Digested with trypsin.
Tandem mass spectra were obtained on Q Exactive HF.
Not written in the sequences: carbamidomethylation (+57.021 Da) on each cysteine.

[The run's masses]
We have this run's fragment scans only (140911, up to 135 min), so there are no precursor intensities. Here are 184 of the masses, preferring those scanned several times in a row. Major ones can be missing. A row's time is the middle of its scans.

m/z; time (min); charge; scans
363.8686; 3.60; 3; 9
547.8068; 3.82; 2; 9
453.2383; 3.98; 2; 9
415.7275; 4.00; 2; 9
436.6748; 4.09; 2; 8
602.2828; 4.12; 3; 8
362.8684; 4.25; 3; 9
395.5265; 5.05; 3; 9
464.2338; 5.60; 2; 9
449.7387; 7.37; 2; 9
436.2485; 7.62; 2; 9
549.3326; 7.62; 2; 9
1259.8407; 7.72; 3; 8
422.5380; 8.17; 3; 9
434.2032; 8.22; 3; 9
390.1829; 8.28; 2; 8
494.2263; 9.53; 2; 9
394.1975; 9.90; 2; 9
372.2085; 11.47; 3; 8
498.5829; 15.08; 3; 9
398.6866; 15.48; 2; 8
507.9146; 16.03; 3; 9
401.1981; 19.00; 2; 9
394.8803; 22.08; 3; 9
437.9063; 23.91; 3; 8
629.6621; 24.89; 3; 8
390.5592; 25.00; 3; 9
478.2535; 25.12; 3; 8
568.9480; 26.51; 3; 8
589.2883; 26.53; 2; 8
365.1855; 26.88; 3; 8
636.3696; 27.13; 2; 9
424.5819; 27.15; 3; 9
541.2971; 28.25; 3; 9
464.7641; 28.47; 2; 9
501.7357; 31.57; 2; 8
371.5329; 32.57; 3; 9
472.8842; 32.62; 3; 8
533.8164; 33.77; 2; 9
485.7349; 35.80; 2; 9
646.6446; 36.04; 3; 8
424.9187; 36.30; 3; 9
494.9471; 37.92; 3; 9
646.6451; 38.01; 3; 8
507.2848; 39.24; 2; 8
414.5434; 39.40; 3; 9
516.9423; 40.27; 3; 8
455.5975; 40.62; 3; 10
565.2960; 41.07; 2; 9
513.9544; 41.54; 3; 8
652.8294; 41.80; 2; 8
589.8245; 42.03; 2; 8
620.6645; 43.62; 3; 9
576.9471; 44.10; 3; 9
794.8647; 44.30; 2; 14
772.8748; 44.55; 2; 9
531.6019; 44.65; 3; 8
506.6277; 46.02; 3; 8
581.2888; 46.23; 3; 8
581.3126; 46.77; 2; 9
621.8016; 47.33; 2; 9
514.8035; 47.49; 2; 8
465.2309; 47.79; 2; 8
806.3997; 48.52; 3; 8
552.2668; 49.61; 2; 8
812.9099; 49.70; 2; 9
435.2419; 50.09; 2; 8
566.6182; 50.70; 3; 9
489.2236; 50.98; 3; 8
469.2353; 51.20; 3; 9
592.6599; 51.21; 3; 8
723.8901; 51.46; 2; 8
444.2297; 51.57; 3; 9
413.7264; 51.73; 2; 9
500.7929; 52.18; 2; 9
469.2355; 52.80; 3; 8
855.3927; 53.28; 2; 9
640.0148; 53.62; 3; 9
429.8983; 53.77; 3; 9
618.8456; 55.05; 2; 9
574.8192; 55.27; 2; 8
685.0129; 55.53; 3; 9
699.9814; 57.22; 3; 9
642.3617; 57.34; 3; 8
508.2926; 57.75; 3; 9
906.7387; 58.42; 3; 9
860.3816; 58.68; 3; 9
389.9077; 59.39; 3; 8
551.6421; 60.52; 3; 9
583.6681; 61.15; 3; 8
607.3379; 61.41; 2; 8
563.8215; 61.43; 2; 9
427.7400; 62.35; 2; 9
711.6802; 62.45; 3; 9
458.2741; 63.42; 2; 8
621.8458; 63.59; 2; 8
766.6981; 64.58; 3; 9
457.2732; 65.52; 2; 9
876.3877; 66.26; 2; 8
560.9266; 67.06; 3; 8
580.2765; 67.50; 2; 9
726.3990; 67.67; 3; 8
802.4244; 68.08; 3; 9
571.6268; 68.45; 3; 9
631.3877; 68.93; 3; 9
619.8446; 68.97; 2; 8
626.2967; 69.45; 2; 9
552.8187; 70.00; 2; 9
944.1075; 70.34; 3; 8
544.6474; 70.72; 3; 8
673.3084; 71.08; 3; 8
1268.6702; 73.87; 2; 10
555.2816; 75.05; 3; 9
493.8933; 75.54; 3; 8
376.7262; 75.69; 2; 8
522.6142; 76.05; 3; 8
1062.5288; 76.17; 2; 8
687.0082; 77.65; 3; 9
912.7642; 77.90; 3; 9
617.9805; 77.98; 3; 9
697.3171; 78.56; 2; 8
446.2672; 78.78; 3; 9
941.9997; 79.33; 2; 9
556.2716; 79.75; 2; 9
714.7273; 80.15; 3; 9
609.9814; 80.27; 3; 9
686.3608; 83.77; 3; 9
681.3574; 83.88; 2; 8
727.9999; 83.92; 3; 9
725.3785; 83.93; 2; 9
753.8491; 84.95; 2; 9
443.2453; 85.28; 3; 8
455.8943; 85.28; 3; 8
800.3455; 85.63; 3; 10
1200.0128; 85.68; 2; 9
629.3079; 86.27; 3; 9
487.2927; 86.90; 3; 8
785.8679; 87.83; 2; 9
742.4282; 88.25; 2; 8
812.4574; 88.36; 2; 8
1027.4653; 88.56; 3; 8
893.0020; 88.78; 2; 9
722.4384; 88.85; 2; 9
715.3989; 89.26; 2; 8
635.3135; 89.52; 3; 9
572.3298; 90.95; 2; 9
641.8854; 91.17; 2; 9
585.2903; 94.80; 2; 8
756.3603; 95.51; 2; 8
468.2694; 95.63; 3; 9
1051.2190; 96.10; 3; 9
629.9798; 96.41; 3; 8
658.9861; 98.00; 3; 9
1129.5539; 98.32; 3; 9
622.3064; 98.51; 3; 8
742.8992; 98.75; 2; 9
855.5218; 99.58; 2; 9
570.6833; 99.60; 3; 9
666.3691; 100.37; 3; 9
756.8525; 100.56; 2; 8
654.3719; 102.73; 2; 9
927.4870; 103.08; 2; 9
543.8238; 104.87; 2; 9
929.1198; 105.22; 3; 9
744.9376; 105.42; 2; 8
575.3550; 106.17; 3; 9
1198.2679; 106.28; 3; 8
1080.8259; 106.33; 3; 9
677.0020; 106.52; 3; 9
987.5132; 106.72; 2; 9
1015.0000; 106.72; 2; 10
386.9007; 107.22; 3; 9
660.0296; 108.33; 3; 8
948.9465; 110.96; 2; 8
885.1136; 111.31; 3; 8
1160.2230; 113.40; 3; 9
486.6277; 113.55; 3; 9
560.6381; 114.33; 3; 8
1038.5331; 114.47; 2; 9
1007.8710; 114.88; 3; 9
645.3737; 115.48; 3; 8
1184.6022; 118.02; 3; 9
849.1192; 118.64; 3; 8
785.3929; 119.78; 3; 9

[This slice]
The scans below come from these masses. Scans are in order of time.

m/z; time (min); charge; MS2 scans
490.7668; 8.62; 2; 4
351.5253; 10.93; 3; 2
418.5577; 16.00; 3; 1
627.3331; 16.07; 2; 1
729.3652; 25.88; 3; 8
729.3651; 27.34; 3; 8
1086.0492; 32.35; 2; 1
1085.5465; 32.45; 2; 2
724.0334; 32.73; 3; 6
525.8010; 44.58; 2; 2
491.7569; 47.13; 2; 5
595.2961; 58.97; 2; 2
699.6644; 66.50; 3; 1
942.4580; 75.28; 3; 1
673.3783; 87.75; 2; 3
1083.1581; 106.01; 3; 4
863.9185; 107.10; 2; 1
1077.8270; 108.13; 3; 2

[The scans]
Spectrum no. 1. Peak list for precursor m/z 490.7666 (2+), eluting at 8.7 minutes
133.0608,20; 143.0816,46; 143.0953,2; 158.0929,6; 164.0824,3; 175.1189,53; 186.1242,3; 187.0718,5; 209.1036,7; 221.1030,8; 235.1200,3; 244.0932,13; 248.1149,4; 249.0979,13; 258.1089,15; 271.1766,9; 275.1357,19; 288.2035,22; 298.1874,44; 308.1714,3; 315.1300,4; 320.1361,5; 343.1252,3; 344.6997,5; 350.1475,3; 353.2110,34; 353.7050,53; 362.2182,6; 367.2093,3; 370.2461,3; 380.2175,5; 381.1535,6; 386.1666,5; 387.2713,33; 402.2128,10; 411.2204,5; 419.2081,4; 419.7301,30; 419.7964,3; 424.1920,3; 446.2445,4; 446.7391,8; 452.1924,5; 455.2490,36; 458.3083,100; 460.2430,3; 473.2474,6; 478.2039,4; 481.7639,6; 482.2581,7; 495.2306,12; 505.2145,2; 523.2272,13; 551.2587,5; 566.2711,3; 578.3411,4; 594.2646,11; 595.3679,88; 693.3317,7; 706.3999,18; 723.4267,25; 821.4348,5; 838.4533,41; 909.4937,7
Peptide call: AADHLANLR, low
Peak assignments:
133.0608,20 none; 143.0816,46 b2; 143.0953,2 none; 158.0929,6 y1-NH3; 164.0824,3 none; 175.1189,53 y1; 186.1242,3 none; 187.0718,5 int. AD; 209.1036,7 none; 221.1030,8 none; 235.1200,3 none; 244.0932,13 none; 248.1149,4 none; 249.0979,13 none; 258.1089,15 b3; 271.1766,9 y2-NH3; 275.1357,19 none; 288.2035,22 y2; 298.1874,44 none; 308.1714,3 none; 315.1300,4 none; 320.1361,5 none; 343.1252,3 none; 344.6997,5 none; 350.1475,3 none; 353.2110,34 none; 353.7050,53 y6-NH3 2+; 362.2182,6 y6 2+; 367.2093,3 none; 370.2461,3 none; 380.2175,5 none; 381.1535,6 none; 386.1666,5 none; 387.2713,33 none; 402.2128,10 none; 411.2204,5 y7-NH3 2+; 419.2081,4 none; 419.7301,30 y7 2+; 419.7964,3 none; 424.1920,3 none; 446.2445,4 y8-H2O 2+; 446.7391,8 y8-NH3 2+; 452.1924,5 none; 455.2490,36 y8 2+; 458.3083,100 none; 460.2430,3 none; 473.2474,6 none; 478.2039,4 none; 481.7639,6 parent-H2O 2+; 482.2581,7 parent-NH3 2+; 495.2306,12 none; 505.2145,2 none; 523.2272,13 none; 551.2587,5 none; 566.2711,3 none; 578.3411,4 none; 594.2646,11 none; 595.3679,88 none; 693.3317,7 b7; 706.3999,18 y6-NH3; 723.4267,25 y6; 821.4348,5 y7-NH3; 838.4533,41 y7; 909.4937,7 y8

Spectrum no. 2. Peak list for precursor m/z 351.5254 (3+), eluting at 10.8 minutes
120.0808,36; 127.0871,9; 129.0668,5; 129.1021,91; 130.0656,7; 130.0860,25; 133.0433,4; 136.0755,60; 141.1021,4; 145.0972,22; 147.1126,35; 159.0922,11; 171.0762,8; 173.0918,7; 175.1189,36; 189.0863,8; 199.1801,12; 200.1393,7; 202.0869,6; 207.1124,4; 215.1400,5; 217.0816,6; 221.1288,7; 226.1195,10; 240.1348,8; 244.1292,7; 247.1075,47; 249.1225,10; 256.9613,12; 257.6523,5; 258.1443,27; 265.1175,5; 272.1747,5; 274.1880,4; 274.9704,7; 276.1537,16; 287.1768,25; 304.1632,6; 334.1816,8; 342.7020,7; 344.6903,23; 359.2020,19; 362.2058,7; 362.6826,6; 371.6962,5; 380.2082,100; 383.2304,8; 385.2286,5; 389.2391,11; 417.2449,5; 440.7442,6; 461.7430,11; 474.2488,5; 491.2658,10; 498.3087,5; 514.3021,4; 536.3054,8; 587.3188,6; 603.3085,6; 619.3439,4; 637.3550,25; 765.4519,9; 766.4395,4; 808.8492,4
Peptide call: ATDKTFIEK, very high
Peak assignments:
120.0808,36 F immonium; 127.0871,9 none; 129.0668,5 none; 129.1021,91 y1-H2O; 130.0656,7 y2-NH3 2+; 130.0860,25 y1-NH3; 133.0433,4 none; 136.0755,60 none; 141.1021,4 none; 145.0972,22 a2; 147.1126,35 y1; 159.0922,11 none; 171.0762,8 none; 173.0918,7 b2; 175.1189,36 none; 189.0863,8 none; 199.1801,12 none; 200.1393,7 none; 202.0869,6 none; 207.1124,4 none; 215.1400,5 none; 217.0816,6 none; 221.1288,7 none; 226.1195,10 none; 240.1348,8 none; 244.1292,7 none; 247.1075,47 none; 249.1225,10 none; 256.9613,12 none; 257.6523,5 none; 258.1443,27 y2-H2O; 265.1175,5 none; 272.1747,5 none; 274.1880,4 none; 274.9704,7 none; 276.1537,16 y2; 287.1768,25 none; 304.1632,6 none; 334.1816,8 none; 342.7020,7 none; 344.6903,23 none; 359.2020,19 none; 362.2058,7 int. TFI; 362.6826,6 none; 371.6962,5 none; 380.2082,100 b7-H2O 2+; 383.2304,8 y6 2+; 385.2286,5 none; 389.2391,11 y3; 417.2449,5 none; 440.7442,6 y7 2+; 461.7430,11 none; 474.2488,5 none; 491.2658,10 y8 2+; 498.3087,5 none; 514.3021,4 none; 536.3054,8 y4; 587.3188,6 none; 603.3085,6 none; 619.3439,4 y5-H2O; 637.3550,25 y5; 765.4519,9 y6; 766.4395,4 none; 808.8492,4 none

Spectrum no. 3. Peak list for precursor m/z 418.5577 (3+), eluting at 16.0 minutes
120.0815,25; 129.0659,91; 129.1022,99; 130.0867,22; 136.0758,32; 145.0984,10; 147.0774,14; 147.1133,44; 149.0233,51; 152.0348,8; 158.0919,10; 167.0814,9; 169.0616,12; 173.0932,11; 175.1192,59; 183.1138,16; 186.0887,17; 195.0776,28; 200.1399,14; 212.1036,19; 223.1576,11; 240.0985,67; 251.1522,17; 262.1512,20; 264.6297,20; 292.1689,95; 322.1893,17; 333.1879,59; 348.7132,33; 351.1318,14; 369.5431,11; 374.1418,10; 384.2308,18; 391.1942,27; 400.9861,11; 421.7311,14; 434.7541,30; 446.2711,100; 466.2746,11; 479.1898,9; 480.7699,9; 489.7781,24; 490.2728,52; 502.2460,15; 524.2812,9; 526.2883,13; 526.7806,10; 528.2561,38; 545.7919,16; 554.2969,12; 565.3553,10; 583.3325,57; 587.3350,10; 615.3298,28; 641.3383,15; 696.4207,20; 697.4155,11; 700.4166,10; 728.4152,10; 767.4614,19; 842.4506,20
Peptide call: EQQTALHIASR, very high
Peak assignments:
120.0815,25 none; 129.0659,91 none; 129.1022,99 none; 130.0867,22 none; 136.0758,32 none; 145.0984,10 int. TA-CO; 147.0774,14 none; 147.1133,44 none; 149.0233,51 none; 152.0348,8 none; 158.0919,10 y1-NH3; 167.0814,9 none; 169.0616,12 none; 173.0932,11 int. TA; 175.1192,59 y1; 183.1138,16 none; 186.0887,17 none; 195.0776,28 none; 200.1399,14 none; 212.1036,19 none; 223.1576,11 int. LH-CO; 240.0985,67 b2-H2O; 251.1522,17 int. LH; 262.1512,20 y2; 264.6297,20 none; 292.1689,95 y5 2+; 322.1893,17 int. ALH; 333.1879,59 y3; 348.7132,33 y6 2+; 351.1318,14 none; 369.5431,11 none; 374.1418,10 none; 384.2308,18 y7 2+; 391.1942,27 none; 400.9861,11 none; 421.7311,14 none; 434.7541,30 y8 2+; 446.2711,100 y4; 466.2746,11 none; 479.1898,9 none; 480.7699,9 none; 489.7781,24 y9-H2O 2+; 490.2728,52 y9-NH3 2+; 502.2460,15 none; 524.2812,9 none; 526.2883,13 none; 526.7806,10 none; 528.2561,38 none; 545.7919,16 none; 554.2969,12 y10-NH3 2+; 565.3553,10 none; 583.3325,57 y5; 587.3350,10 none; 615.3298,28 none; 641.3383,15 none; 696.4207,20 y6; 697.4155,11 none; 700.4166,10 none; 728.4152,10 none; 767.4614,19 y7; 842.4506,20 none

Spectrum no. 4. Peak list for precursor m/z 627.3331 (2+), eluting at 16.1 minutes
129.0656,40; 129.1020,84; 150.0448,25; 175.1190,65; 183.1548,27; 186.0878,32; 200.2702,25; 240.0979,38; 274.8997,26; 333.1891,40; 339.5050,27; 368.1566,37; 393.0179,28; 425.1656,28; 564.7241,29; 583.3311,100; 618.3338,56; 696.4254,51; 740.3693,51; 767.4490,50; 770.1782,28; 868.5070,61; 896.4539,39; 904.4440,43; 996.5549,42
The same neutral mass as scan 3, in a different charge state and at about the same time. Recurring here: that scan's y1, y3, y5, y6 and y7.
Peptide call: EQQTALHIASR, very high
Peak assignments:
129.0656,40 none; 129.1020,84 none; 150.0448,25 none; 175.1190,65 y1; 183.1548,27 none; 186.0878,32 none; 200.2702,25 none; 240.0979,38 b2-H2O; 274.8997,26 none; 333.1891,40 y3; 339.5050,27 none; 368.1566,37 b3-H2O; 393.0179,28 none; 425.1656,28 none; 564.7241,29 none; 583.3311,100 y5; 618.3338,56 parent-H2O 2+; 696.4254,51 y6; 740.3693,51 none; 767.4490,50 y7; 770.1782,28 none; 868.5070,61 y8; 896.4539,39 none; 904.4440,43 b8-NH3; 996.5549,42 y9

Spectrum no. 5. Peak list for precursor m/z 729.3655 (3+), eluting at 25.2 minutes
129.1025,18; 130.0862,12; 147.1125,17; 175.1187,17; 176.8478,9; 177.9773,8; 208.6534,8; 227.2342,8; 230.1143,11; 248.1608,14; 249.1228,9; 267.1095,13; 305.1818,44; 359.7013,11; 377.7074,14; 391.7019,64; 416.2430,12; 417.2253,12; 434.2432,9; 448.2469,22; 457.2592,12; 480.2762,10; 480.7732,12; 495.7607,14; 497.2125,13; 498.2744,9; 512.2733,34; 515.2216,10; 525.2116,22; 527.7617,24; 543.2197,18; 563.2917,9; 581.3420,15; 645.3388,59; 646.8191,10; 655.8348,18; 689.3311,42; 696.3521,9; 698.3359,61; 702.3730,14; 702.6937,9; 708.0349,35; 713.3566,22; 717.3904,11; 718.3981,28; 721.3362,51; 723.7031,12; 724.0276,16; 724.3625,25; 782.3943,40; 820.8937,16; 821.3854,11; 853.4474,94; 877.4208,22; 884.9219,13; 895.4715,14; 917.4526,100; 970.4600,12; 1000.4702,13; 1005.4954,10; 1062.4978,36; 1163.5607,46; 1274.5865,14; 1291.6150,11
Peptide call: M(ox)REIVHLQTGQCGNQIGTK, very high
Peak assignments:
129.1025,18 y1-H2O; 130.0862,12 y1-NH3; 147.1125,17 y1; 175.1187,17 none; 176.8478,9 none; 177.9773,8 none; 208.6534,8 none; 227.2342,8 none; 230.1143,11 none; 248.1608,14 y2; 249.1228,9 none; 267.1095,13 none; 305.1818,44 y3; 359.7013,11 none; 377.7074,14 none; 391.7019,64 b6 2+; 416.2430,12 none; 417.2253,12 none; 434.2432,9 none; 448.2469,22 b7 2+; 457.2592,12 none; 480.2762,10 none; 480.7732,12 none; 495.7607,14 none; 497.2125,13 none; 498.2744,9 none; 512.2733,34 b8 2+; 515.2216,10 none; 525.2116,22 none; 527.7617,24 none; 543.2197,18 none; 563.2917,9 none; 581.3420,15 b5-CH4SO; 645.3388,59 b5; 646.8191,10 b11-NH3 2+; 655.8348,18 none; 689.3311,42 none; 696.3521,9 none; 698.3359,61 none; 702.3730,14 none; 702.6937,9 none; 708.0349,35 parent-CH4SO 3+; 713.3566,22 none; 717.3904,11 y7; 718.3981,28 b6-CH4SO; 721.3362,51 none; 723.7031,12 parent-NH3 3+; 724.0276,16 none; 724.3625,25 none; 782.3943,40 b6; 820.8937,16 b14 2+; 821.3854,11 none; 853.4474,94 none; 877.4208,22 y8; 884.9219,13 b15 2+; 895.4715,14 b7; 917.4526,100 none; 970.4600,12 none; 1000.4702,13 none; 1005.4954,10 y9; 1062.4978,36 y10; 1163.5607,46 y11; 1274.5865,14 y12-NH3; 1291.6150,11 y12

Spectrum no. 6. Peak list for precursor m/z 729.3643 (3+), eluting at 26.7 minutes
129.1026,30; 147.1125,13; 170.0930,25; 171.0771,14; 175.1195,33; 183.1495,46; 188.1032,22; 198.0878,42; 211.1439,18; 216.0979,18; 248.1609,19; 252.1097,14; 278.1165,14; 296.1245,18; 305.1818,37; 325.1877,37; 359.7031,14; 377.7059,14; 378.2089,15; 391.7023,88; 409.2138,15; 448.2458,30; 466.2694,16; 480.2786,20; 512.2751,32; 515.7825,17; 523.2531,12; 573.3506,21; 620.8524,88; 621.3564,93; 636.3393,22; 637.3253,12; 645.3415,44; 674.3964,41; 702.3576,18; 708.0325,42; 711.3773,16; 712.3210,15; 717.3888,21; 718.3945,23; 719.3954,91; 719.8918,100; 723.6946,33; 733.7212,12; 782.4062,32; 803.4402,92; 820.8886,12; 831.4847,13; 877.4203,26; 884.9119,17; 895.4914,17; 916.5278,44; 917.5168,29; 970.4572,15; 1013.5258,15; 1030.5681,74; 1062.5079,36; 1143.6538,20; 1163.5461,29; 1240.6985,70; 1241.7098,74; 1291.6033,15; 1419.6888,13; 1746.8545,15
The same precursor as scan 5. Shared peaks include scan 5's y1, y2, y3, y7, y8, y10, y11 and y12.
Peptide call: M(ox)REIVHLQTGQCGNQIGTK, very high
Peak assignments:
129.1026,30 y1-H2O; 147.1125,13 y1; 170.0930,25 none; 171.0771,14 none; 175.1195,33 none; 183.1495,46 none; 188.1032,22 none; 198.0878,42 none; 211.1439,18 none; 216.0979,18 none; 248.1609,19 y2; 252.1097,14 none; 278.1165,14 none; 296.1245,18 none; 305.1818,37 y3; 325.1877,37 none; 359.7031,14 none; 377.7059,14 none; 378.2089,15 none; 391.7023,88 b6 2+; 409.2138,15 none; 448.2458,30 b7 2+; 466.2694,16 none; 480.2786,20 none; 512.2751,32 b8 2+; 515.7825,17 none; 523.2531,12 none; 573.3506,21 none; 620.8524,88 none; 621.3564,93 none; 636.3393,22 none; 637.3253,12 none; 645.3415,44 b5; 674.3964,41 none; 702.3576,18 none; 708.0325,42 parent-CH4SO 3+; 711.3773,16 none; 712.3210,15 none; 717.3888,21 y7; 718.3945,23 none; 719.3954,91 none; 719.8918,100 none; 723.6946,33 parent-NH3 3+; 733.7212,12 none; 782.4062,32 b6; 803.4402,92 none; 820.8886,12 b14 2+; 831.4847,13 b7-CH4SO; 877.4203,26 y8; 884.9119,17 b15 2+; 895.4914,17 b7; 916.5278,44 none; 917.5168,29 none; 970.4572,15 none; 1013.5258,15 none; 1030.5681,74 none; 1062.5079,36 y10; 1143.6538,20 none; 1163.5461,29 y11; 1240.6985,70 none; 1241.7098,74 none; 1291.6033,15 y12; 1419.6888,13 none; 1746.8545,15 none

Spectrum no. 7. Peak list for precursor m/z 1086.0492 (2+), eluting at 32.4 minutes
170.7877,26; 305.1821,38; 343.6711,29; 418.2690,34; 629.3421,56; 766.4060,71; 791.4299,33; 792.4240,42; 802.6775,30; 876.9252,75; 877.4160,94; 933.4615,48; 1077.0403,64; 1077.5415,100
Peptide call: MREIVHLQTGQCGNQIGTK as its M+1 isotope, high
Peak assignments:
170.7877,26 none; 305.1821,38 y3; 343.6711,29 none; 418.2690,34 y4; 629.3421,56 b5; 766.4060,71 b6; 791.4299,33 none; 792.4240,42 none; 802.6775,30 none; 876.9252,75 b15 2+; 877.4160,94 y8; 933.4615,48 b16 2+; 1077.0403,64 parent-NH3 2+; 1077.5415,100 parent-NH3 2+ M+1

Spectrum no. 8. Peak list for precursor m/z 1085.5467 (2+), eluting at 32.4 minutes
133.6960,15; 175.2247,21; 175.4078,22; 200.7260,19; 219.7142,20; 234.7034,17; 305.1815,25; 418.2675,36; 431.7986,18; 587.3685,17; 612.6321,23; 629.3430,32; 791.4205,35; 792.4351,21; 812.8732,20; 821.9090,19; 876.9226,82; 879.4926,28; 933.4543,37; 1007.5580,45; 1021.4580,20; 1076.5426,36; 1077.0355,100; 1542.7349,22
Compared with scan 6, the neutral mass is about 15.99 Da lighter. Shared peaks include that scan's y3. Shifted by that mass, divided by the ion's charge: scan 6's b5 to 629.3430, b7 to 879.4926, b15 2+ to 876.9226.
Peptide call: MREIVHLQTGQCGNQIGTK, high
Peak assignments:
133.6960,15 none; 175.2247,21 none; 175.4078,22 none; 200.7260,19 none; 219.7142,20 none; 234.7034,17 none; 305.1815,25 y3; 418.2675,36 y4; 431.7986,18 none; 587.3685,17 none; 612.6321,23 none; 629.3430,32 b5; 791.4205,35 none; 792.4351,21 none; 812.8732,20 b14 2+; 821.9090,19 none; 876.9226,82 b15 2+; 879.4926,28 b7; 933.4543,37 b16 2+; 1007.5580,45 b8; 1021.4580,20 none; 1076.5426,36 parent-H2O 2+; 1077.0355,100 parent-NH3 2+; 1542.7349,22 none

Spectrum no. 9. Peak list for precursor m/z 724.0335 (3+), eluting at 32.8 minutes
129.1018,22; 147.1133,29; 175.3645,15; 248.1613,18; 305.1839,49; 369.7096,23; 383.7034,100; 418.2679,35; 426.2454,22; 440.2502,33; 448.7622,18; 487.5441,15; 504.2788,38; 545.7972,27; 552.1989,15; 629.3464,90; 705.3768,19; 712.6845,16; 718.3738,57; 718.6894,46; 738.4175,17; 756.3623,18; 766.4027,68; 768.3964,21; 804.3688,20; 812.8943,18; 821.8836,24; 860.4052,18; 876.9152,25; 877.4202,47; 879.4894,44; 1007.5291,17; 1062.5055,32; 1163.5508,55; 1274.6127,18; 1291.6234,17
Same neutral mass as scan 8, in a different charge state and at about the same time. Recurring here: scan 8's b5, b7, b15 2+, y3 and y4.
Peptide call: MREIVHLQTGQCGNQIGTK, very high
Peak assignments:
129.1018,22 y1-H2O; 147.1133,29 y1; 175.3645,15 none; 248.1613,18 y2; 305.1839,49 y3; 369.7096,23 none; 383.7034,100 b6 2+; 418.2679,35 y4; 426.2454,22 none; 440.2502,33 b7 2+; 448.7622,18 none; 487.5441,15 none; 504.2788,38 b8 2+; 545.7972,27 b9-H2O 2+; 552.1989,15 none; 629.3464,90 b5; 705.3768,19 none; 712.6845,16 none; 718.3738,57 none; 718.6894,46 none; 738.4175,17 none; 756.3623,18 none; 766.4027,68 b6; 768.3964,21 none; 804.3688,20 b14-NH3 2+; 812.8943,18 b14 2+; 821.8836,24 none; 860.4052,18 y8-NH3; 876.9152,25 b15 2+; 877.4202,47 y8; 879.4894,44 b7; 1007.5291,17 none; 1062.5055,32 y10; 1163.5508,55 y11; 1274.6127,18 none; 1291.6234,17 y12

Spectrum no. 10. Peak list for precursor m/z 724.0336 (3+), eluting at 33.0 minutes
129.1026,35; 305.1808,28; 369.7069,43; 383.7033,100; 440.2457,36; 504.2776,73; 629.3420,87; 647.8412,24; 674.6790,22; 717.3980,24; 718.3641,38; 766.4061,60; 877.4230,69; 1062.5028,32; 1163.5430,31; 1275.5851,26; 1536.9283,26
Same precursor as scan 9 and at about the same time. Recurring here: scan 9's b6, b6 2+, b7 2+, b8 2+, y3, y8, y10 and y11.
Peptide call: MREIVHLQTGQCGNQIGTK, high
Peak assignments:
129.1026,35 y1-H2O; 305.1808,28 y3; 369.7069,43 none; 383.7033,100 b6 2+; 440.2457,36 b7 2+; 504.2776,73 b8 2+; 629.3420,87 b5; 647.8412,24 none; 674.6790,22 none; 717.3980,24 y7; 718.3641,38 parent-NH3 3+; 766.4061,60 b6; 877.4230,69 y8; 1062.5028,32 y10; 1163.5430,31 y11; 1275.5851,26 none; 1536.9283,26 none

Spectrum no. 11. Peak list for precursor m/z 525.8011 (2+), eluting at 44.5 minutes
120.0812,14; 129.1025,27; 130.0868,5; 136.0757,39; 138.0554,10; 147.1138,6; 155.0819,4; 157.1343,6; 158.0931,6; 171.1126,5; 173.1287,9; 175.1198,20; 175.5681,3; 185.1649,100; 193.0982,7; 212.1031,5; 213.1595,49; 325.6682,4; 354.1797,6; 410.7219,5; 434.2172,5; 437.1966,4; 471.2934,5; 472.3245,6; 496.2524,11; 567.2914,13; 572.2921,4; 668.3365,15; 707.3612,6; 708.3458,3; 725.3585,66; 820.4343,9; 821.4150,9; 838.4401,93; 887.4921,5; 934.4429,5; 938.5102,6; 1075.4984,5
Peptide call: LVLGTATYGR, very high
Peak assignments:
120.0812,14 none; 129.1025,27 none; 130.0868,5 none; 136.0757,39 Y immonium; 138.0554,10 none; 147.1138,6 none; 155.0819,4 none; 157.1343,6 none; 158.0931,6 y1-NH3; 171.1126,5 int. LG; 173.1287,9 none; 175.1198,20 y1; 175.5681,3 none; 185.1649,100 a2; 193.0982,7 none; 212.1031,5 none; 213.1595,49 b2; 325.6682,4 y6-H2O 2+; 354.1797,6 y7-H2O 2+; 410.7219,5 y8-H2O 2+; 434.2172,5 none; 437.1966,4 none; 471.2934,5 none; 472.3245,6 none; 496.2524,11 y4; 567.2914,13 y5; 572.2921,4 none; 668.3365,15 y6; 707.3612,6 none; 708.3458,3 none; 725.3585,66 y7; 820.4343,9 y8-H2O; 821.4150,9 y8-NH3; 838.4401,93 y8; 887.4921,5 none; 934.4429,5 none; 938.5102,6 none; 1075.4984,5 none

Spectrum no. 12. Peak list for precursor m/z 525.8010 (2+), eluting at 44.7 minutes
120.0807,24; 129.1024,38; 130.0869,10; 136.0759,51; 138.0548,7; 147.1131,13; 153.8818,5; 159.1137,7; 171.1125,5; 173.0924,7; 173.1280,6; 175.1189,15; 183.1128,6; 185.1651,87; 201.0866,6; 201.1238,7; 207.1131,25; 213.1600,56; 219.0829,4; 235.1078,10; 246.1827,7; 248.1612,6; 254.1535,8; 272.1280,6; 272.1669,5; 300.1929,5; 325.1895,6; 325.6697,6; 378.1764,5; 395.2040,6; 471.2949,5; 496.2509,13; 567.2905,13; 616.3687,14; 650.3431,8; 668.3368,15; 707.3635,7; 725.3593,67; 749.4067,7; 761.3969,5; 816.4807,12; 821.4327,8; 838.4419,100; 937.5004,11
The same precursor as scan 11 and at about the same time. Shared peaks include that scan's b2, y1, y4, y5, y6, y7 and y8.
Peptide call: LVLGTATYGR, very high
Peak assignments:
120.0807,24 none; 129.1024,38 none; 130.0869,10 none; 136.0759,51 Y immonium; 138.0548,7 none; 147.1131,13 none; 153.8818,5 none; 159.1137,7 none; 171.1125,5 int. LG; 173.0924,7 int. TA; 173.1280,6 none; 175.1189,15 y1; 183.1128,6 none; 185.1651,87 a2; 201.0866,6 none; 201.1238,7 none; 207.1131,25 none; 213.1600,56 b2; 219.0829,4 none; 235.1078,10 none; 246.1827,7 none; 248.1612,6 none; 254.1535,8 none; 272.1280,6 none; 272.1669,5 none; 300.1929,5 none; 325.1895,6 none; 325.6697,6 y6-H2O 2+; 378.1764,5 y3-NH3; 395.2040,6 y3; 471.2949,5 none; 496.2509,13 y4; 567.2905,13 y5; 616.3687,14 none; 650.3431,8 none; 668.3368,15 y6; 707.3635,7 none; 725.3593,67 y7; 749.4067,7 none; 761.3969,5 none; 816.4807,12 none; 821.4327,8 none; 838.4419,100 y8; 937.5004,11 none

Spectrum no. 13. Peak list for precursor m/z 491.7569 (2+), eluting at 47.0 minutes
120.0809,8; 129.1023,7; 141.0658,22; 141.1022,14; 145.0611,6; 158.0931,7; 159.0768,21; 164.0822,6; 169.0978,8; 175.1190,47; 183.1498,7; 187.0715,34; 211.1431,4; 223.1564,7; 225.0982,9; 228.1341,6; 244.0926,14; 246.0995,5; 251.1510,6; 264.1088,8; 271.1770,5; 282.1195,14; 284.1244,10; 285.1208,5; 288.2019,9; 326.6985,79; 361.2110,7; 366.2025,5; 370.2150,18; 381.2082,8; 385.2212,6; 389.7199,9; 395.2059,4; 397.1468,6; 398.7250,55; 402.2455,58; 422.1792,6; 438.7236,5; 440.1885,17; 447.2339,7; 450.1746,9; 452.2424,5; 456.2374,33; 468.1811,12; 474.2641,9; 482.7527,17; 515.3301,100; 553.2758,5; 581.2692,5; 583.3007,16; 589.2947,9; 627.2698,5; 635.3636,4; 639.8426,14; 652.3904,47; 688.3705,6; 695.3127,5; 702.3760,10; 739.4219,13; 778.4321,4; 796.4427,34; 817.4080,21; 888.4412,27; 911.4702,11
Peptide call: ADGSHINIR, very high
Peak assignments:
120.0809,8 none; 129.1023,7 none; 141.0658,22 none; 141.1022,14 none; 145.0611,6 int. GS; 158.0931,7 y1-NH3; 159.0768,21 a2; 164.0822,6 none; 169.0978,8 none; 175.1190,47 y1; 183.1498,7 none; 187.0715,34 b2; 211.1431,4 none; 223.1564,7 int. HI-CO; 225.0982,9 int. SH; 228.1341,6 int. IN; 244.0926,14 b3; 246.0995,5 none; 251.1510,6 int. HI; 264.1088,8 int. GSH-H2O; 271.1770,5 y2-NH3; 282.1195,14 int. GSH; 284.1244,10 none; 285.1208,5 none; 288.2019,9 y2; 326.6985,79 y5 2+; 361.2110,7 y6-H2O 2+; 366.2025,5 none; 370.2150,18 y6 2+; 381.2082,8 none; 385.2212,6 y3-NH3; 389.7199,9 y7-H2O 2+; 395.2059,4 int. GSHI; 397.1468,6 int. DGSH; 398.7250,55 y7 2+; 402.2455,58 y3; 422.1792,6 none; 438.7236,5 none; 440.1885,17 a5; 447.2339,7 y8-H2O 2+; 450.1746,9 b5-H2O; 452.2424,5 none; 456.2374,33 y8 2+; 468.1811,12 b5; 474.2641,9 none; 482.7527,17 parent-H2O 2+; 515.3301,100 y4; 553.2758,5 a6; 581.2692,5 b6; 583.3007,16 none; 589.2947,9 none; 627.2698,5 none; 635.3636,4 y5-NH3; 639.8426,14 none; 652.3904,47 y5; 688.3705,6 none; 695.3127,5 b7; 702.3760,10 none; 739.4219,13 y6; 778.4321,4 y7-H2O; 796.4427,34 y7; 817.4080,21 none; 888.4412,27 none; 911.4702,11 y8

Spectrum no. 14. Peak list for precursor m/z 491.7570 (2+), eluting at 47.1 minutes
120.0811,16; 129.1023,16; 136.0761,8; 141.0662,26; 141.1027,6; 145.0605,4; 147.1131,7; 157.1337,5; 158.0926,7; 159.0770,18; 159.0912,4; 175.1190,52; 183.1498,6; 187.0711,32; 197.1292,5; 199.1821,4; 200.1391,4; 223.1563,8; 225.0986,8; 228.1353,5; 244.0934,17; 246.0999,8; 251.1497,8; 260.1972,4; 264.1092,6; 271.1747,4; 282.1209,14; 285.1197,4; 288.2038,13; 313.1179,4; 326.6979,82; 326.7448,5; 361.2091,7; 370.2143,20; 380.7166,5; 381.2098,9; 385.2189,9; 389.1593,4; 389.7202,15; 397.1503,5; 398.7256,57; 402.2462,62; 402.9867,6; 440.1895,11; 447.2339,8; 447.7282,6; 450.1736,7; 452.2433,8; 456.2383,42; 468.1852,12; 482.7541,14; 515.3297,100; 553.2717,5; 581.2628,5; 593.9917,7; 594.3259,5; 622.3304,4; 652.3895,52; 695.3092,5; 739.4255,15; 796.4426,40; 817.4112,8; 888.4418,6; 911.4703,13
The same precursor as scan 13 and at about the same time. Shared peaks include that scan's y5, y5 2+, y6, y6 2+, y7, y7 2+, y8 and y8 2+.
Peptide call: ADGSHINIR, very high
Peak assignments:
120.0811,16 none; 129.1023,16 none; 136.0761,8 none; 141.0662,26 none; 141.1027,6 none; 145.0605,4 int. GS; 147.1131,7 none; 157.1337,5 none; 158.0926,7 y1-NH3; 159.0770,18 a2; 159.0912,4 none; 175.1190,52 y1; 183.1498,6 none; 187.0711,32 b2; 197.1292,5 none; 199.1821,4 none; 200.1391,4 int. IN-CO; 223.1563,8 int. HI-CO; 225.0986,8 int. SH; 228.1353,5 int. IN; 244.0934,17 b3; 246.0999,8 none; 251.1497,8 int. HI; 260.1972,4 none; 264.1092,6 int. GSH-H2O; 271.1747,4 y2-NH3; 282.1209,14 int. GSH; 285.1197,4 none; 288.2038,13 y2; 313.1179,4 b4-H2O; 326.6979,82 y5 2+; 326.7448,5 none; 361.2091,7 y6-H2O 2+; 370.2143,20 y6 2+; 380.7166,5 none; 381.2098,9 none; 385.2189,9 y3-NH3; 389.1593,4 none; 389.7202,15 y7-H2O 2+; 397.1503,5 none; 398.7256,57 y7 2+; 402.2462,62 y3; 402.9867,6 none; 440.1895,11 a5; 447.2339,8 y8-H2O 2+; 447.7282,6 y8-NH3 2+; 450.1736,7 b5-H2O; 452.2433,8 none; 456.2383,42 y8 2+; 468.1852,12 b5; 482.7541,14 parent-H2O 2+; 515.3297,100 y4; 553.2717,5 a6; 581.2628,5 b6; 593.9917,7 none; 594.3259,5 none; 622.3304,4 none; 652.3895,52 y5; 695.3092,5 b7; 739.4255,15 y6; 796.4426,40 y7; 817.4112,8 none; 888.4418,6 none; 911.4703,13 y8

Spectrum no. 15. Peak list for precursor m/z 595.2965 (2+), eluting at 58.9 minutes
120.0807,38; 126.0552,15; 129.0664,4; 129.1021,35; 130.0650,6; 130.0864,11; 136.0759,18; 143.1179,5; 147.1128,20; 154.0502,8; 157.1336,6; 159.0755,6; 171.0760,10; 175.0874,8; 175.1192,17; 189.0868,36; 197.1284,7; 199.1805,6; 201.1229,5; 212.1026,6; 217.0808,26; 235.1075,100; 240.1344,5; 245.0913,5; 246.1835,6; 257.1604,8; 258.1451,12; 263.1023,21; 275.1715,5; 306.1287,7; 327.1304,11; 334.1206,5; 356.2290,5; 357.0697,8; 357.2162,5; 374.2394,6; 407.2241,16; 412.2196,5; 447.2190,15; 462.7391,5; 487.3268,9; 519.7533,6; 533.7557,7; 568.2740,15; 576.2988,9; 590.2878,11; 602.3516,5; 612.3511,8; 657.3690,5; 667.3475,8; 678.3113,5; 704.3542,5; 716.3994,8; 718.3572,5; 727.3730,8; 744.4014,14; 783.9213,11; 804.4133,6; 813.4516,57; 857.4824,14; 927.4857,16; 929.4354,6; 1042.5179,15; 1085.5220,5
Peptide call: DFNPNDLQVK, very high
Peak assignments:
120.0807,38 F immonium; 126.0552,15 none; 129.0664,4 none; 129.1021,35 y1-H2O; 130.0650,6 none; 130.0864,11 y1-NH3; 136.0759,18 none; 143.1179,5 none; 147.1128,20 y1; 154.0502,8 none; 157.1336,6 none; 159.0755,6 none; 171.0760,10 none; 175.0874,8 none; 175.1192,17 none; 189.0868,36 none; 197.1284,7 none; 199.1805,6 none; 201.1229,5 none; 212.1026,6 int. NP; 217.0808,26 none; 235.1075,100 a2; 240.1344,5 none; 245.0913,5 b2-H2O; 246.1835,6 y2; 257.1604,8 none; 258.1451,12 none; 263.1023,21 b2; 275.1715,5 none; 306.1287,7 none; 327.1304,11 int. PND; 334.1206,5 none; 356.2290,5 y3-H2O; 357.0697,8 none; 357.2162,5 y3-NH3; 374.2394,6 y3; 407.2241,16 y7 2+; 412.2196,5 none; 447.2190,15 none; 462.7391,5 none; 487.3268,9 y4; 519.7533,6 none; 533.7557,7 none; 568.2740,15 int. PNDLQ; 576.2988,9 none; 590.2878,11 none; 602.3516,5 y5; 612.3511,8 none; 657.3690,5 none; 667.3475,8 none; 678.3113,5 none; 704.3542,5 none; 716.3994,8 y6; 718.3572,5 none; 727.3730,8 none; 744.4014,14 none; 783.9213,11 none; 804.4133,6 none; 813.4516,57 y7; 857.4824,14 none; 927.4857,16 y8; 929.4354,6 none; 1042.5179,15 none; 1085.5220,5 none

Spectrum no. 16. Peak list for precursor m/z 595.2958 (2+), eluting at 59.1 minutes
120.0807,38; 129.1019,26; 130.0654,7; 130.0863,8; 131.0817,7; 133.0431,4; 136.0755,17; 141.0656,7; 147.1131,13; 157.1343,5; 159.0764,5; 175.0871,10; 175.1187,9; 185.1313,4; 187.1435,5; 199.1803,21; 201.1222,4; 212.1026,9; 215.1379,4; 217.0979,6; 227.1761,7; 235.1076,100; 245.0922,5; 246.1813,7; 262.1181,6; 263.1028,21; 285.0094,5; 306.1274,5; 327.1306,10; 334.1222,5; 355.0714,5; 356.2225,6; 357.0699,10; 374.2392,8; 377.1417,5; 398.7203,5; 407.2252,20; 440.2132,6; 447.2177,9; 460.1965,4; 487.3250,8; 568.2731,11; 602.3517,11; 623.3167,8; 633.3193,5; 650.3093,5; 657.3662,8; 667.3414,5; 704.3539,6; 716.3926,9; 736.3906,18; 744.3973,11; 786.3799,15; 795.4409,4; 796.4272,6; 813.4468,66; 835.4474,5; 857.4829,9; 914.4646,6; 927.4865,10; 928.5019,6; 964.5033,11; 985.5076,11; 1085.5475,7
The same precursor as scan 15 and at about the same time. The peaks in common include scan 15's y2, y3, y4, y5, y6, y7, y7 2+ and y8.
Peptide call: DFNPNDLQVK, very high
Peak assignments:
120.0807,38 F immonium; 129.1019,26 y1-H2O; 130.0654,7 none; 130.0863,8 y1-NH3; 131.0817,7 none; 133.0431,4 none; 136.0755,17 none; 141.0656,7 none; 147.1131,13 y1; 157.1343,5 none; 159.0764,5 none; 175.0871,10 none; 175.1187,9 none; 185.1313,4 none; 187.1435,5 none; 199.1803,21 none; 201.1222,4 none; 212.1026,9 int. NP; 215.1379,4 none; 217.0979,6 none; 227.1761,7 none; 235.1076,100 a2; 245.0922,5 b2-H2O; 246.1813,7 y2; 262.1181,6 int. FN; 263.1028,21 b2; 285.0094,5 none; 306.1274,5 none; 327.1306,10 int. PND; 334.1222,5 none; 355.0714,5 none; 356.2225,6 none; 357.0699,10 none; 374.2392,8 y3; 377.1417,5 b3; 398.7203,5 none; 407.2252,20 y7 2+; 440.2132,6 int. PNDL; 447.2177,9 none; 460.1965,4 none; 487.3250,8 y4; 568.2731,11 int. PNDLQ; 602.3517,11 y5; 623.3167,8 none; 633.3193,5 none; 650.3093,5 none; 657.3662,8 none; 667.3414,5 int. PNDLQV; 704.3539,6 none; 716.3926,9 y6; 736.3906,18 none; 744.3973,11 none; 786.3799,15 none; 795.4409,4 y7-H2O; 796.4272,6 y7-NH3; 813.4468,66 y7; 835.4474,5 none; 857.4829,9 none; 914.4646,6 none; 927.4865,10 y8; 928.5019,6 none; 964.5033,11 none; 985.5076,11 none; 1085.5475,7 none

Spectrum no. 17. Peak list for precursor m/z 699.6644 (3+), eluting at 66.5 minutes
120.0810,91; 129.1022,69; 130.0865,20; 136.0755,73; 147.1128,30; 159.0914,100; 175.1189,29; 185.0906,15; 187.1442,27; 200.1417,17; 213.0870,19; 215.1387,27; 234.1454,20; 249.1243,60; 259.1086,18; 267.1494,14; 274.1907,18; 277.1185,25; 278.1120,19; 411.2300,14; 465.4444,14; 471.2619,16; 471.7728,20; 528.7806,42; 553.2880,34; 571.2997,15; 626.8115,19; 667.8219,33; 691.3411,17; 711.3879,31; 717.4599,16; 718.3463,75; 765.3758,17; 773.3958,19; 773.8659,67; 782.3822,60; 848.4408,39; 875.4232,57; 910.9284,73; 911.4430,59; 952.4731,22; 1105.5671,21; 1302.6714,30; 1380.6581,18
Peptide call: EFAWQTYDDRISQQPGR, very high
Peak assignments:
120.0810,91 F immonium; 129.1022,69 none; 130.0865,20 none; 136.0755,73 Y immonium; 147.1128,30 none; 159.0914,100 W immonium; 175.1189,29 y1; 185.0906,15 none; 187.1442,27 none; 200.1417,17 none; 213.0870,19 none; 215.1387,27 none; 234.1454,20 none; 249.1243,60 a2; 259.1086,18 b2-H2O; 267.1494,14 none; 274.1907,18 none; 277.1185,25 b2; 278.1120,19 none; 411.2300,14 none; 465.4444,14 none; 471.2619,16 y8 2+; 471.7728,20 none; 528.7806,42 y9 2+; 553.2880,34 none; 571.2997,15 none; 626.8115,19 none; 667.8219,33 y11 2+; 691.3411,17 none; 711.3879,31 none; 717.4599,16 none; 718.3463,75 y12 2+; 765.3758,17 none; 773.3958,19 none; 773.8659,67 y13-NH3 2+; 782.3822,60 y13 2+; 848.4408,39 none; 875.4232,57 y14 2+; 910.9284,73 y15 2+; 911.4430,59 none; 952.4731,22 none; 1105.5671,21 none; 1302.6714,30 none; 1380.6581,18 none

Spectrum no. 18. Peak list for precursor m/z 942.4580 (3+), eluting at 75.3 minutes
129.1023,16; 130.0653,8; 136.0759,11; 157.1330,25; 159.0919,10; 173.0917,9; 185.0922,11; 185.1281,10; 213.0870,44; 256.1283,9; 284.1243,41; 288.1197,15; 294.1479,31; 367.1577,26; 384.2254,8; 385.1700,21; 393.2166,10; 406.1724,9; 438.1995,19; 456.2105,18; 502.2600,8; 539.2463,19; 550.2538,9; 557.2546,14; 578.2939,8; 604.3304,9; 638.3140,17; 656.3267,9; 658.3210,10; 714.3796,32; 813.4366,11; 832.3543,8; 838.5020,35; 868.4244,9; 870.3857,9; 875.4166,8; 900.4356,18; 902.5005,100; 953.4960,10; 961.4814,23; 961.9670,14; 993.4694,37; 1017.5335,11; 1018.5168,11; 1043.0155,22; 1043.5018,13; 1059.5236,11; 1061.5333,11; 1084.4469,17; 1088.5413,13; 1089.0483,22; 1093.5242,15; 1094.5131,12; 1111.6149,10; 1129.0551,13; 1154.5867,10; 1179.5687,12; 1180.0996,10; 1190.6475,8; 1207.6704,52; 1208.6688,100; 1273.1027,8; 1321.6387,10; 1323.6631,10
Peptide call: LAPDATATVWSSDAGETHD(me)PPTTLVMK, very low or LAPDATATVWSSDAGE(me)THDPPTTLVMK, very low or LAPDATATVWSSD(me)AGETHDPPTTLVMK, very low
These differ only in where the modification sits.
Peak assignments (top candidate):
129.1023,16 y1-H2O; 130.0653,8 none; 136.0759,11 none; 157.1330,25 a2; 159.0919,10 W immonium; 173.0917,9 none; 185.0922,11 none; 185.1281,10 b2; 213.0870,44 none; 256.1283,9 none; 284.1243,41 none; 288.1197,15 none; 294.1479,31 none; 367.1577,26 none; 384.2254,8 none; 385.1700,21 none; 393.2166,10 none; 406.1724,9 none; 438.1995,19 none; 456.2105,18 none; 502.2600,8 none; 539.2463,19 none; 550.2538,9 none; 557.2546,14 none; 578.2939,8 none; 604.3304,9 none; 638.3140,17 none; 656.3267,9 none; 658.3210,10 none; 714.3796,32 none; 813.4366,11 none; 832.3543,8 none; 838.5020,35 none; 868.4244,9 none; 870.3857,9 none; 875.4166,8 none; 900.4356,18 y17 2+; 902.5005,100 none; 953.4960,10 none; 961.4814,23 none; 961.9670,14 none; 993.4694,37 y18 2+; 1017.5335,11 none; 1018.5168,11 none; 1043.0155,22 y19 2+; 1043.5018,13 none; 1059.5236,11 none; 1061.5333,11 none; 1084.4469,17 none; 1088.5413,13 none; 1089.0483,22 none; 1093.5242,15 y20 2+; 1094.5131,12 none; 1111.6149,10 none; 1129.0551,13 y21 2+; 1154.5867,10 none; 1179.5687,12 y22 2+; 1180.0996,10 none; 1190.6475,8 none; 1207.6704,52 none; 1208.6688,100 none; 1273.1027,8 none; 1321.6387,10 none; 1323.6631,10 none

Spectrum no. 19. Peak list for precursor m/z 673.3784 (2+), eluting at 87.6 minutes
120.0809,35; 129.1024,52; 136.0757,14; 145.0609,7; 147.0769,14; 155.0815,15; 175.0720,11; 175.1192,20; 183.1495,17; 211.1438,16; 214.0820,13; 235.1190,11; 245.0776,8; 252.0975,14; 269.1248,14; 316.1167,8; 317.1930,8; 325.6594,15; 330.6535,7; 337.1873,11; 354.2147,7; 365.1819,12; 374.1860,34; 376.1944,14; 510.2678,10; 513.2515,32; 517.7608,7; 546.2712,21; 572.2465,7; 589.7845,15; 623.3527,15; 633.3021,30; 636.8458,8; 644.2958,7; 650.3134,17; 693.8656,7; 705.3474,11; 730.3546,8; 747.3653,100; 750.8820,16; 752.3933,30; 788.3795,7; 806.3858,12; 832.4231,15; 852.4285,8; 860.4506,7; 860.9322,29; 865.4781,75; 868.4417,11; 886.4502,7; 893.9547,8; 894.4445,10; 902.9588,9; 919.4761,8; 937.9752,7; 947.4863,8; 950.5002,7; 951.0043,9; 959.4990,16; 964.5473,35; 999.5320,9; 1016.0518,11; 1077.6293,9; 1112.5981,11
Peptide call: NGPLVLEIATYR, very high
Peak assignments:
120.0809,35 none; 129.1024,52 none; 136.0757,14 Y immonium; 145.0609,7 none; 147.0769,14 none; 155.0815,15 none; 175.0720,11 none; 175.1192,20 y1; 183.1495,17 none; 211.1438,16 none; 214.0820,13 none; 235.1190,11 none; 245.0776,8 none; 252.0975,14 b3-NH3; 269.1248,14 b3; 316.1167,8 none; 317.1930,8 none; 325.6594,15 none; 330.6535,7 none; 337.1873,11 none; 354.2147,7 none; 365.1819,12 b4-NH3; 374.1860,34 none; 376.1944,14 none; 510.2678,10 y4; 513.2515,32 none; 517.7608,7 none; 546.2712,21 none; 572.2465,7 none; 589.7845,15 none; 623.3527,15 y5; 633.3021,30 none; 636.8458,8 none; 644.2958,7 none; 650.3134,17 none; 693.8656,7 none; 705.3474,11 none; 730.3546,8 none; 747.3653,100 none; 750.8820,16 none; 752.3933,30 y6; 788.3795,7 none; 806.3858,12 none; 832.4231,15 none; 852.4285,8 none; 860.4506,7 none; 860.9322,29 none; 865.4781,75 y7; 868.4417,11 none; 886.4502,7 none; 893.9547,8 none; 894.4445,10 none; 902.9588,9 none; 919.4761,8 none; 937.9752,7 none; 947.4863,8 none; 950.5002,7 none; 951.0043,9 none; 959.4990,16 none; 964.5473,35 y8; 999.5320,9 none; 1016.0518,11 none; 1077.6293,9 y9; 1112.5981,11 none

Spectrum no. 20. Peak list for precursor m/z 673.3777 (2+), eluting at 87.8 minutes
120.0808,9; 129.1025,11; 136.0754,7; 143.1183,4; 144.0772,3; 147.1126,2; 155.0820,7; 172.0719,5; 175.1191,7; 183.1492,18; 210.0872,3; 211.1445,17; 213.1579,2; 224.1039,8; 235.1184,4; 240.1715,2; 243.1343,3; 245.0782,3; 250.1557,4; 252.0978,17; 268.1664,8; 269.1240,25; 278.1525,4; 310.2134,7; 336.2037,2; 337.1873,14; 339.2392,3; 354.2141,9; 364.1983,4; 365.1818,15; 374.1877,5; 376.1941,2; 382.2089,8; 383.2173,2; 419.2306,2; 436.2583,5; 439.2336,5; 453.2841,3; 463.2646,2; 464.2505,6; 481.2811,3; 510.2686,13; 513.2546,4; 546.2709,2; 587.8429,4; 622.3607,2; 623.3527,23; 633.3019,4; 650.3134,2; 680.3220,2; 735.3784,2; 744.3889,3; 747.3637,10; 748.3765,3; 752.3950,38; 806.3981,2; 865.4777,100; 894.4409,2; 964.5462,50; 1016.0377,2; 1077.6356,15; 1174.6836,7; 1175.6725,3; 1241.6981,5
Same precursor as scan 19 and at about the same time. Shared peaks include scan 19's b3, y1, y4, y5, y6, y7, y8 and y9.
Peptide call: NGPLVLEIATYR, very high
Peak assignments:
120.0808,9 none; 129.1025,11 none; 136.0754,7 Y immonium; 143.1183,4 none; 144.0772,3 a2; 147.1126,2 none; 155.0820,7 int. GP; 172.0719,5 b2; 175.1191,7 y1; 183.1492,18 int. PL-CO; 210.0872,3 none; 211.1445,17 int. PL; 213.1579,2 int. LV; 224.1039,8 none; 235.1184,4 none; 240.1715,2 none; 243.1343,3 int. LE; 245.0782,3 none; 250.1557,4 none; 252.0978,17 b3-NH3; 268.1664,8 int. GPL; 269.1240,25 b3; 278.1525,4 none; 310.2134,7 int. PLV; 336.2037,2 none; 337.1873,14 none; 339.2392,3 none; 354.2141,9 a4; 364.1983,4 b4-H2O; 365.1818,15 b4-NH3; 374.1877,5 none; 376.1941,2 none; 382.2089,8 b4; 383.2173,2 none; 419.2306,2 none; 436.2583,5 none; 439.2336,5 y3; 453.2841,3 a5; 463.2646,2 b5-H2O; 464.2505,6 b5-NH3; 481.2811,3 b5; 510.2686,13 y4; 513.2546,4 none; 546.2709,2 none; 587.8429,4 y10 2+; 622.3607,2 none; 623.3527,23 y5; 633.3019,4 none; 650.3134,2 none; 680.3220,2 none; 735.3784,2 none; 744.3889,3 none; 747.3637,10 none; 748.3765,3 none; 752.3950,38 y6; 806.3981,2 none; 865.4777,100 y7; 894.4409,2 none; 964.5462,50 y8; 1016.0377,2 none; 1077.6356,15 y9; 1174.6836,7 y10; 1175.6725,3 none; 1241.6981,5 none

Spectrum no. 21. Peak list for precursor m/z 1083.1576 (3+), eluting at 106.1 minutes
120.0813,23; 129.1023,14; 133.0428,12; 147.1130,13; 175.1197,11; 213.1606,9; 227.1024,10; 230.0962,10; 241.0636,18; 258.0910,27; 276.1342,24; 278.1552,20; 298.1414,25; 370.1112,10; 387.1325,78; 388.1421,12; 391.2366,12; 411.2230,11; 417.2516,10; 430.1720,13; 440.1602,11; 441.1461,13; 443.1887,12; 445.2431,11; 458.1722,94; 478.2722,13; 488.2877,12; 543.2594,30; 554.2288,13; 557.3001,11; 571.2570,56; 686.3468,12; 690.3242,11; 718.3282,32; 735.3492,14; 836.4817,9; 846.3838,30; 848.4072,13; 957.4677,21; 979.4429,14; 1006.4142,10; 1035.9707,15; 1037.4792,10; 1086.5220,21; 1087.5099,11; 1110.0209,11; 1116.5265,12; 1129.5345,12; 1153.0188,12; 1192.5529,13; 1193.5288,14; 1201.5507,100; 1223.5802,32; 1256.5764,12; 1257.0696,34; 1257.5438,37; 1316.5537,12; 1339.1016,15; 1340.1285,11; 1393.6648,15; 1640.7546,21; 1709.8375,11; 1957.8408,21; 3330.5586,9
Peptide call: none found

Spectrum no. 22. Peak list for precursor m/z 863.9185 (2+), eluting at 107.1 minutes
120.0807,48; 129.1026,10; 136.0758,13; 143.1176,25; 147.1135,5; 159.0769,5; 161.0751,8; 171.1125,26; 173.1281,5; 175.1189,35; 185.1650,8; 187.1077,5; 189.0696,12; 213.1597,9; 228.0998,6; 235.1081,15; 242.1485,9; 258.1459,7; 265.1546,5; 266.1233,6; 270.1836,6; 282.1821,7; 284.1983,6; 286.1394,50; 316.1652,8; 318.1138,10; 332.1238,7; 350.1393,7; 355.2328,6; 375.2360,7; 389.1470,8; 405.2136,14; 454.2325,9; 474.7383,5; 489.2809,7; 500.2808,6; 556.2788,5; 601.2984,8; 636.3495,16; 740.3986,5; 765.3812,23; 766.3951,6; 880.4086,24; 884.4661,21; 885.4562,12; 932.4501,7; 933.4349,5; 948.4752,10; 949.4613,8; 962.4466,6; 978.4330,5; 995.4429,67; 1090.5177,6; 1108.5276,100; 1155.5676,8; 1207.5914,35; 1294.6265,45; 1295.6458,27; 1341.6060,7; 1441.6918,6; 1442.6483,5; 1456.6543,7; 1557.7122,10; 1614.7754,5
Peptide call: LGDFSVIDDEFNSIR, very high
Peak assignments:
120.0807,48 F immonium; 129.1026,10 none; 136.0758,13 none; 143.1176,25 a2; 147.1135,5 none; 159.0769,5 none; 161.0751,8 none; 171.1125,26 b2; 173.1281,5 none; 175.1189,35 y1; 185.1650,8 int. VI-CO; 187.1077,5 int. SV; 189.0696,12 none; 213.1597,9 int. VI; 228.0998,6 none; 235.1081,15 int. FS; 242.1485,9 none; 258.1459,7 a3; 265.1546,5 none; 266.1233,6 none; 270.1836,6 none; 282.1821,7 none; 284.1983,6 none; 286.1394,50 b3; 316.1652,8 none; 318.1138,10 none; 332.1238,7 none; 350.1393,7 none; 355.2328,6 none; 375.2360,7 y3; 389.1470,8 none; 405.2136,14 none; 454.2325,9 none; 474.7383,5 none; 489.2809,7 y4; 500.2808,6 none; 556.2788,5 none; 601.2984,8 b6-H2O; 636.3495,16 y5; 740.3986,5 none; 765.3812,23 y6; 766.3951,6 none; 880.4086,24 y7; 884.4661,21 none; 885.4562,12 none; 932.4501,7 none; 933.4349,5 none; 948.4752,10 none; 949.4613,8 none; 962.4466,6 b9; 978.4330,5 none; 995.4429,67 y8; 1090.5177,6 y9-H2O; 1108.5276,100 y9; 1155.5676,8 none; 1207.5914,35 y10; 1294.6265,45 y11; 1295.6458,27 none; 1341.6060,7 none; 1441.6918,6 y12; 1442.6483,5 none; 1456.6543,7 none; 1557.7122,10 none; 1614.7754,5 none

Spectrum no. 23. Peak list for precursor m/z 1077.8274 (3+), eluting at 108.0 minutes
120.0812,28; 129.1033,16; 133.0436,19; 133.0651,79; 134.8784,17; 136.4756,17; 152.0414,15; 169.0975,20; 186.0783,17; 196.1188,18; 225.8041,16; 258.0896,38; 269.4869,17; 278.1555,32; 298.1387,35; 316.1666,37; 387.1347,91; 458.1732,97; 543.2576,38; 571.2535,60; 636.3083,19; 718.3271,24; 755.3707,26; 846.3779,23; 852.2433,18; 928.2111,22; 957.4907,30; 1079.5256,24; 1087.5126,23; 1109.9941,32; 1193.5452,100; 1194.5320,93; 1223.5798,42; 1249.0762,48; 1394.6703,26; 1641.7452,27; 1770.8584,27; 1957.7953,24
Peptide call: CPEALFQPSFLGMEACGIHETTYNSIMK, high
Peak assignments:
120.0812,28 F immonium; 129.1033,16 y1-H2O; 133.0436,19 a1; 133.0651,79 none; 134.8784,17 none; 136.4756,17 none; 152.0414,15 none; 169.0975,20 none; 186.0783,17 none; 196.1188,18 y3 2+; 225.8041,16 none; 258.0896,38 b2; 269.4869,17 none; 278.1555,32 y2; 298.1387,35 int. PEA; 316.1666,37 none; 387.1347,91 b3; 458.1732,97 b4; 543.2576,38 a5; 571.2535,60 b5; 636.3083,19 none; 718.3271,24 b6; 755.3707,26 y6; 846.3779,23 b7; 852.2433,18 none; 928.2111,22 none; 957.4907,30 none; 1079.5256,24 none; 1087.5126,23 none; 1109.9941,32 none; 1193.5452,100 y21 2+; 1194.5320,93 none; 1223.5798,42 y10; 1249.0762,48 y22-NH3 2+; 1394.6703,26 none; 1641.7452,27 none; 1770.8584,27 none; 1957.7953,24 none

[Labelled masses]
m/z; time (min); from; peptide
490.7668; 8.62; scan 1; AADHLANLR (uncertain)
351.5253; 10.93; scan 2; ATDKTFIEK
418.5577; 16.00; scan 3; EQQTALHIASR
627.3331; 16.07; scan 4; EQQTALHIASR
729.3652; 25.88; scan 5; M(ox)REIVHLQTGQCGNQIGTK
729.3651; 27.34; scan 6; M(ox)REIVHLQTGQCGNQIGTK
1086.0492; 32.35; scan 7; MREIVHLQTGQCGNQIGTK as its M+1 isotope
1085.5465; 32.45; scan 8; MREIVHLQTGQCGNQIGTK
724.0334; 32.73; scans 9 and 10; MREIVHLQTGQCGNQIGTK
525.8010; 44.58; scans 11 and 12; LVLGTATYGR
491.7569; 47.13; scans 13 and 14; ADGSHINIR
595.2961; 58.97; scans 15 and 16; DFNPNDLQVK
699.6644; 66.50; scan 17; EFAWQTYDDRISQQPGR
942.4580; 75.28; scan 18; LAPDATATVWSSDAGETHD(me)PPTTLVMK (only a guess)
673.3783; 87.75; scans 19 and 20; NGPLVLEIATYR
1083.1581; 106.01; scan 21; not assigned
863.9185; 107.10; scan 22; LGDFSVIDDEFNSIR
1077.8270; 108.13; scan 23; CPEALFQPSFLGMEACGIHETTYNSIMK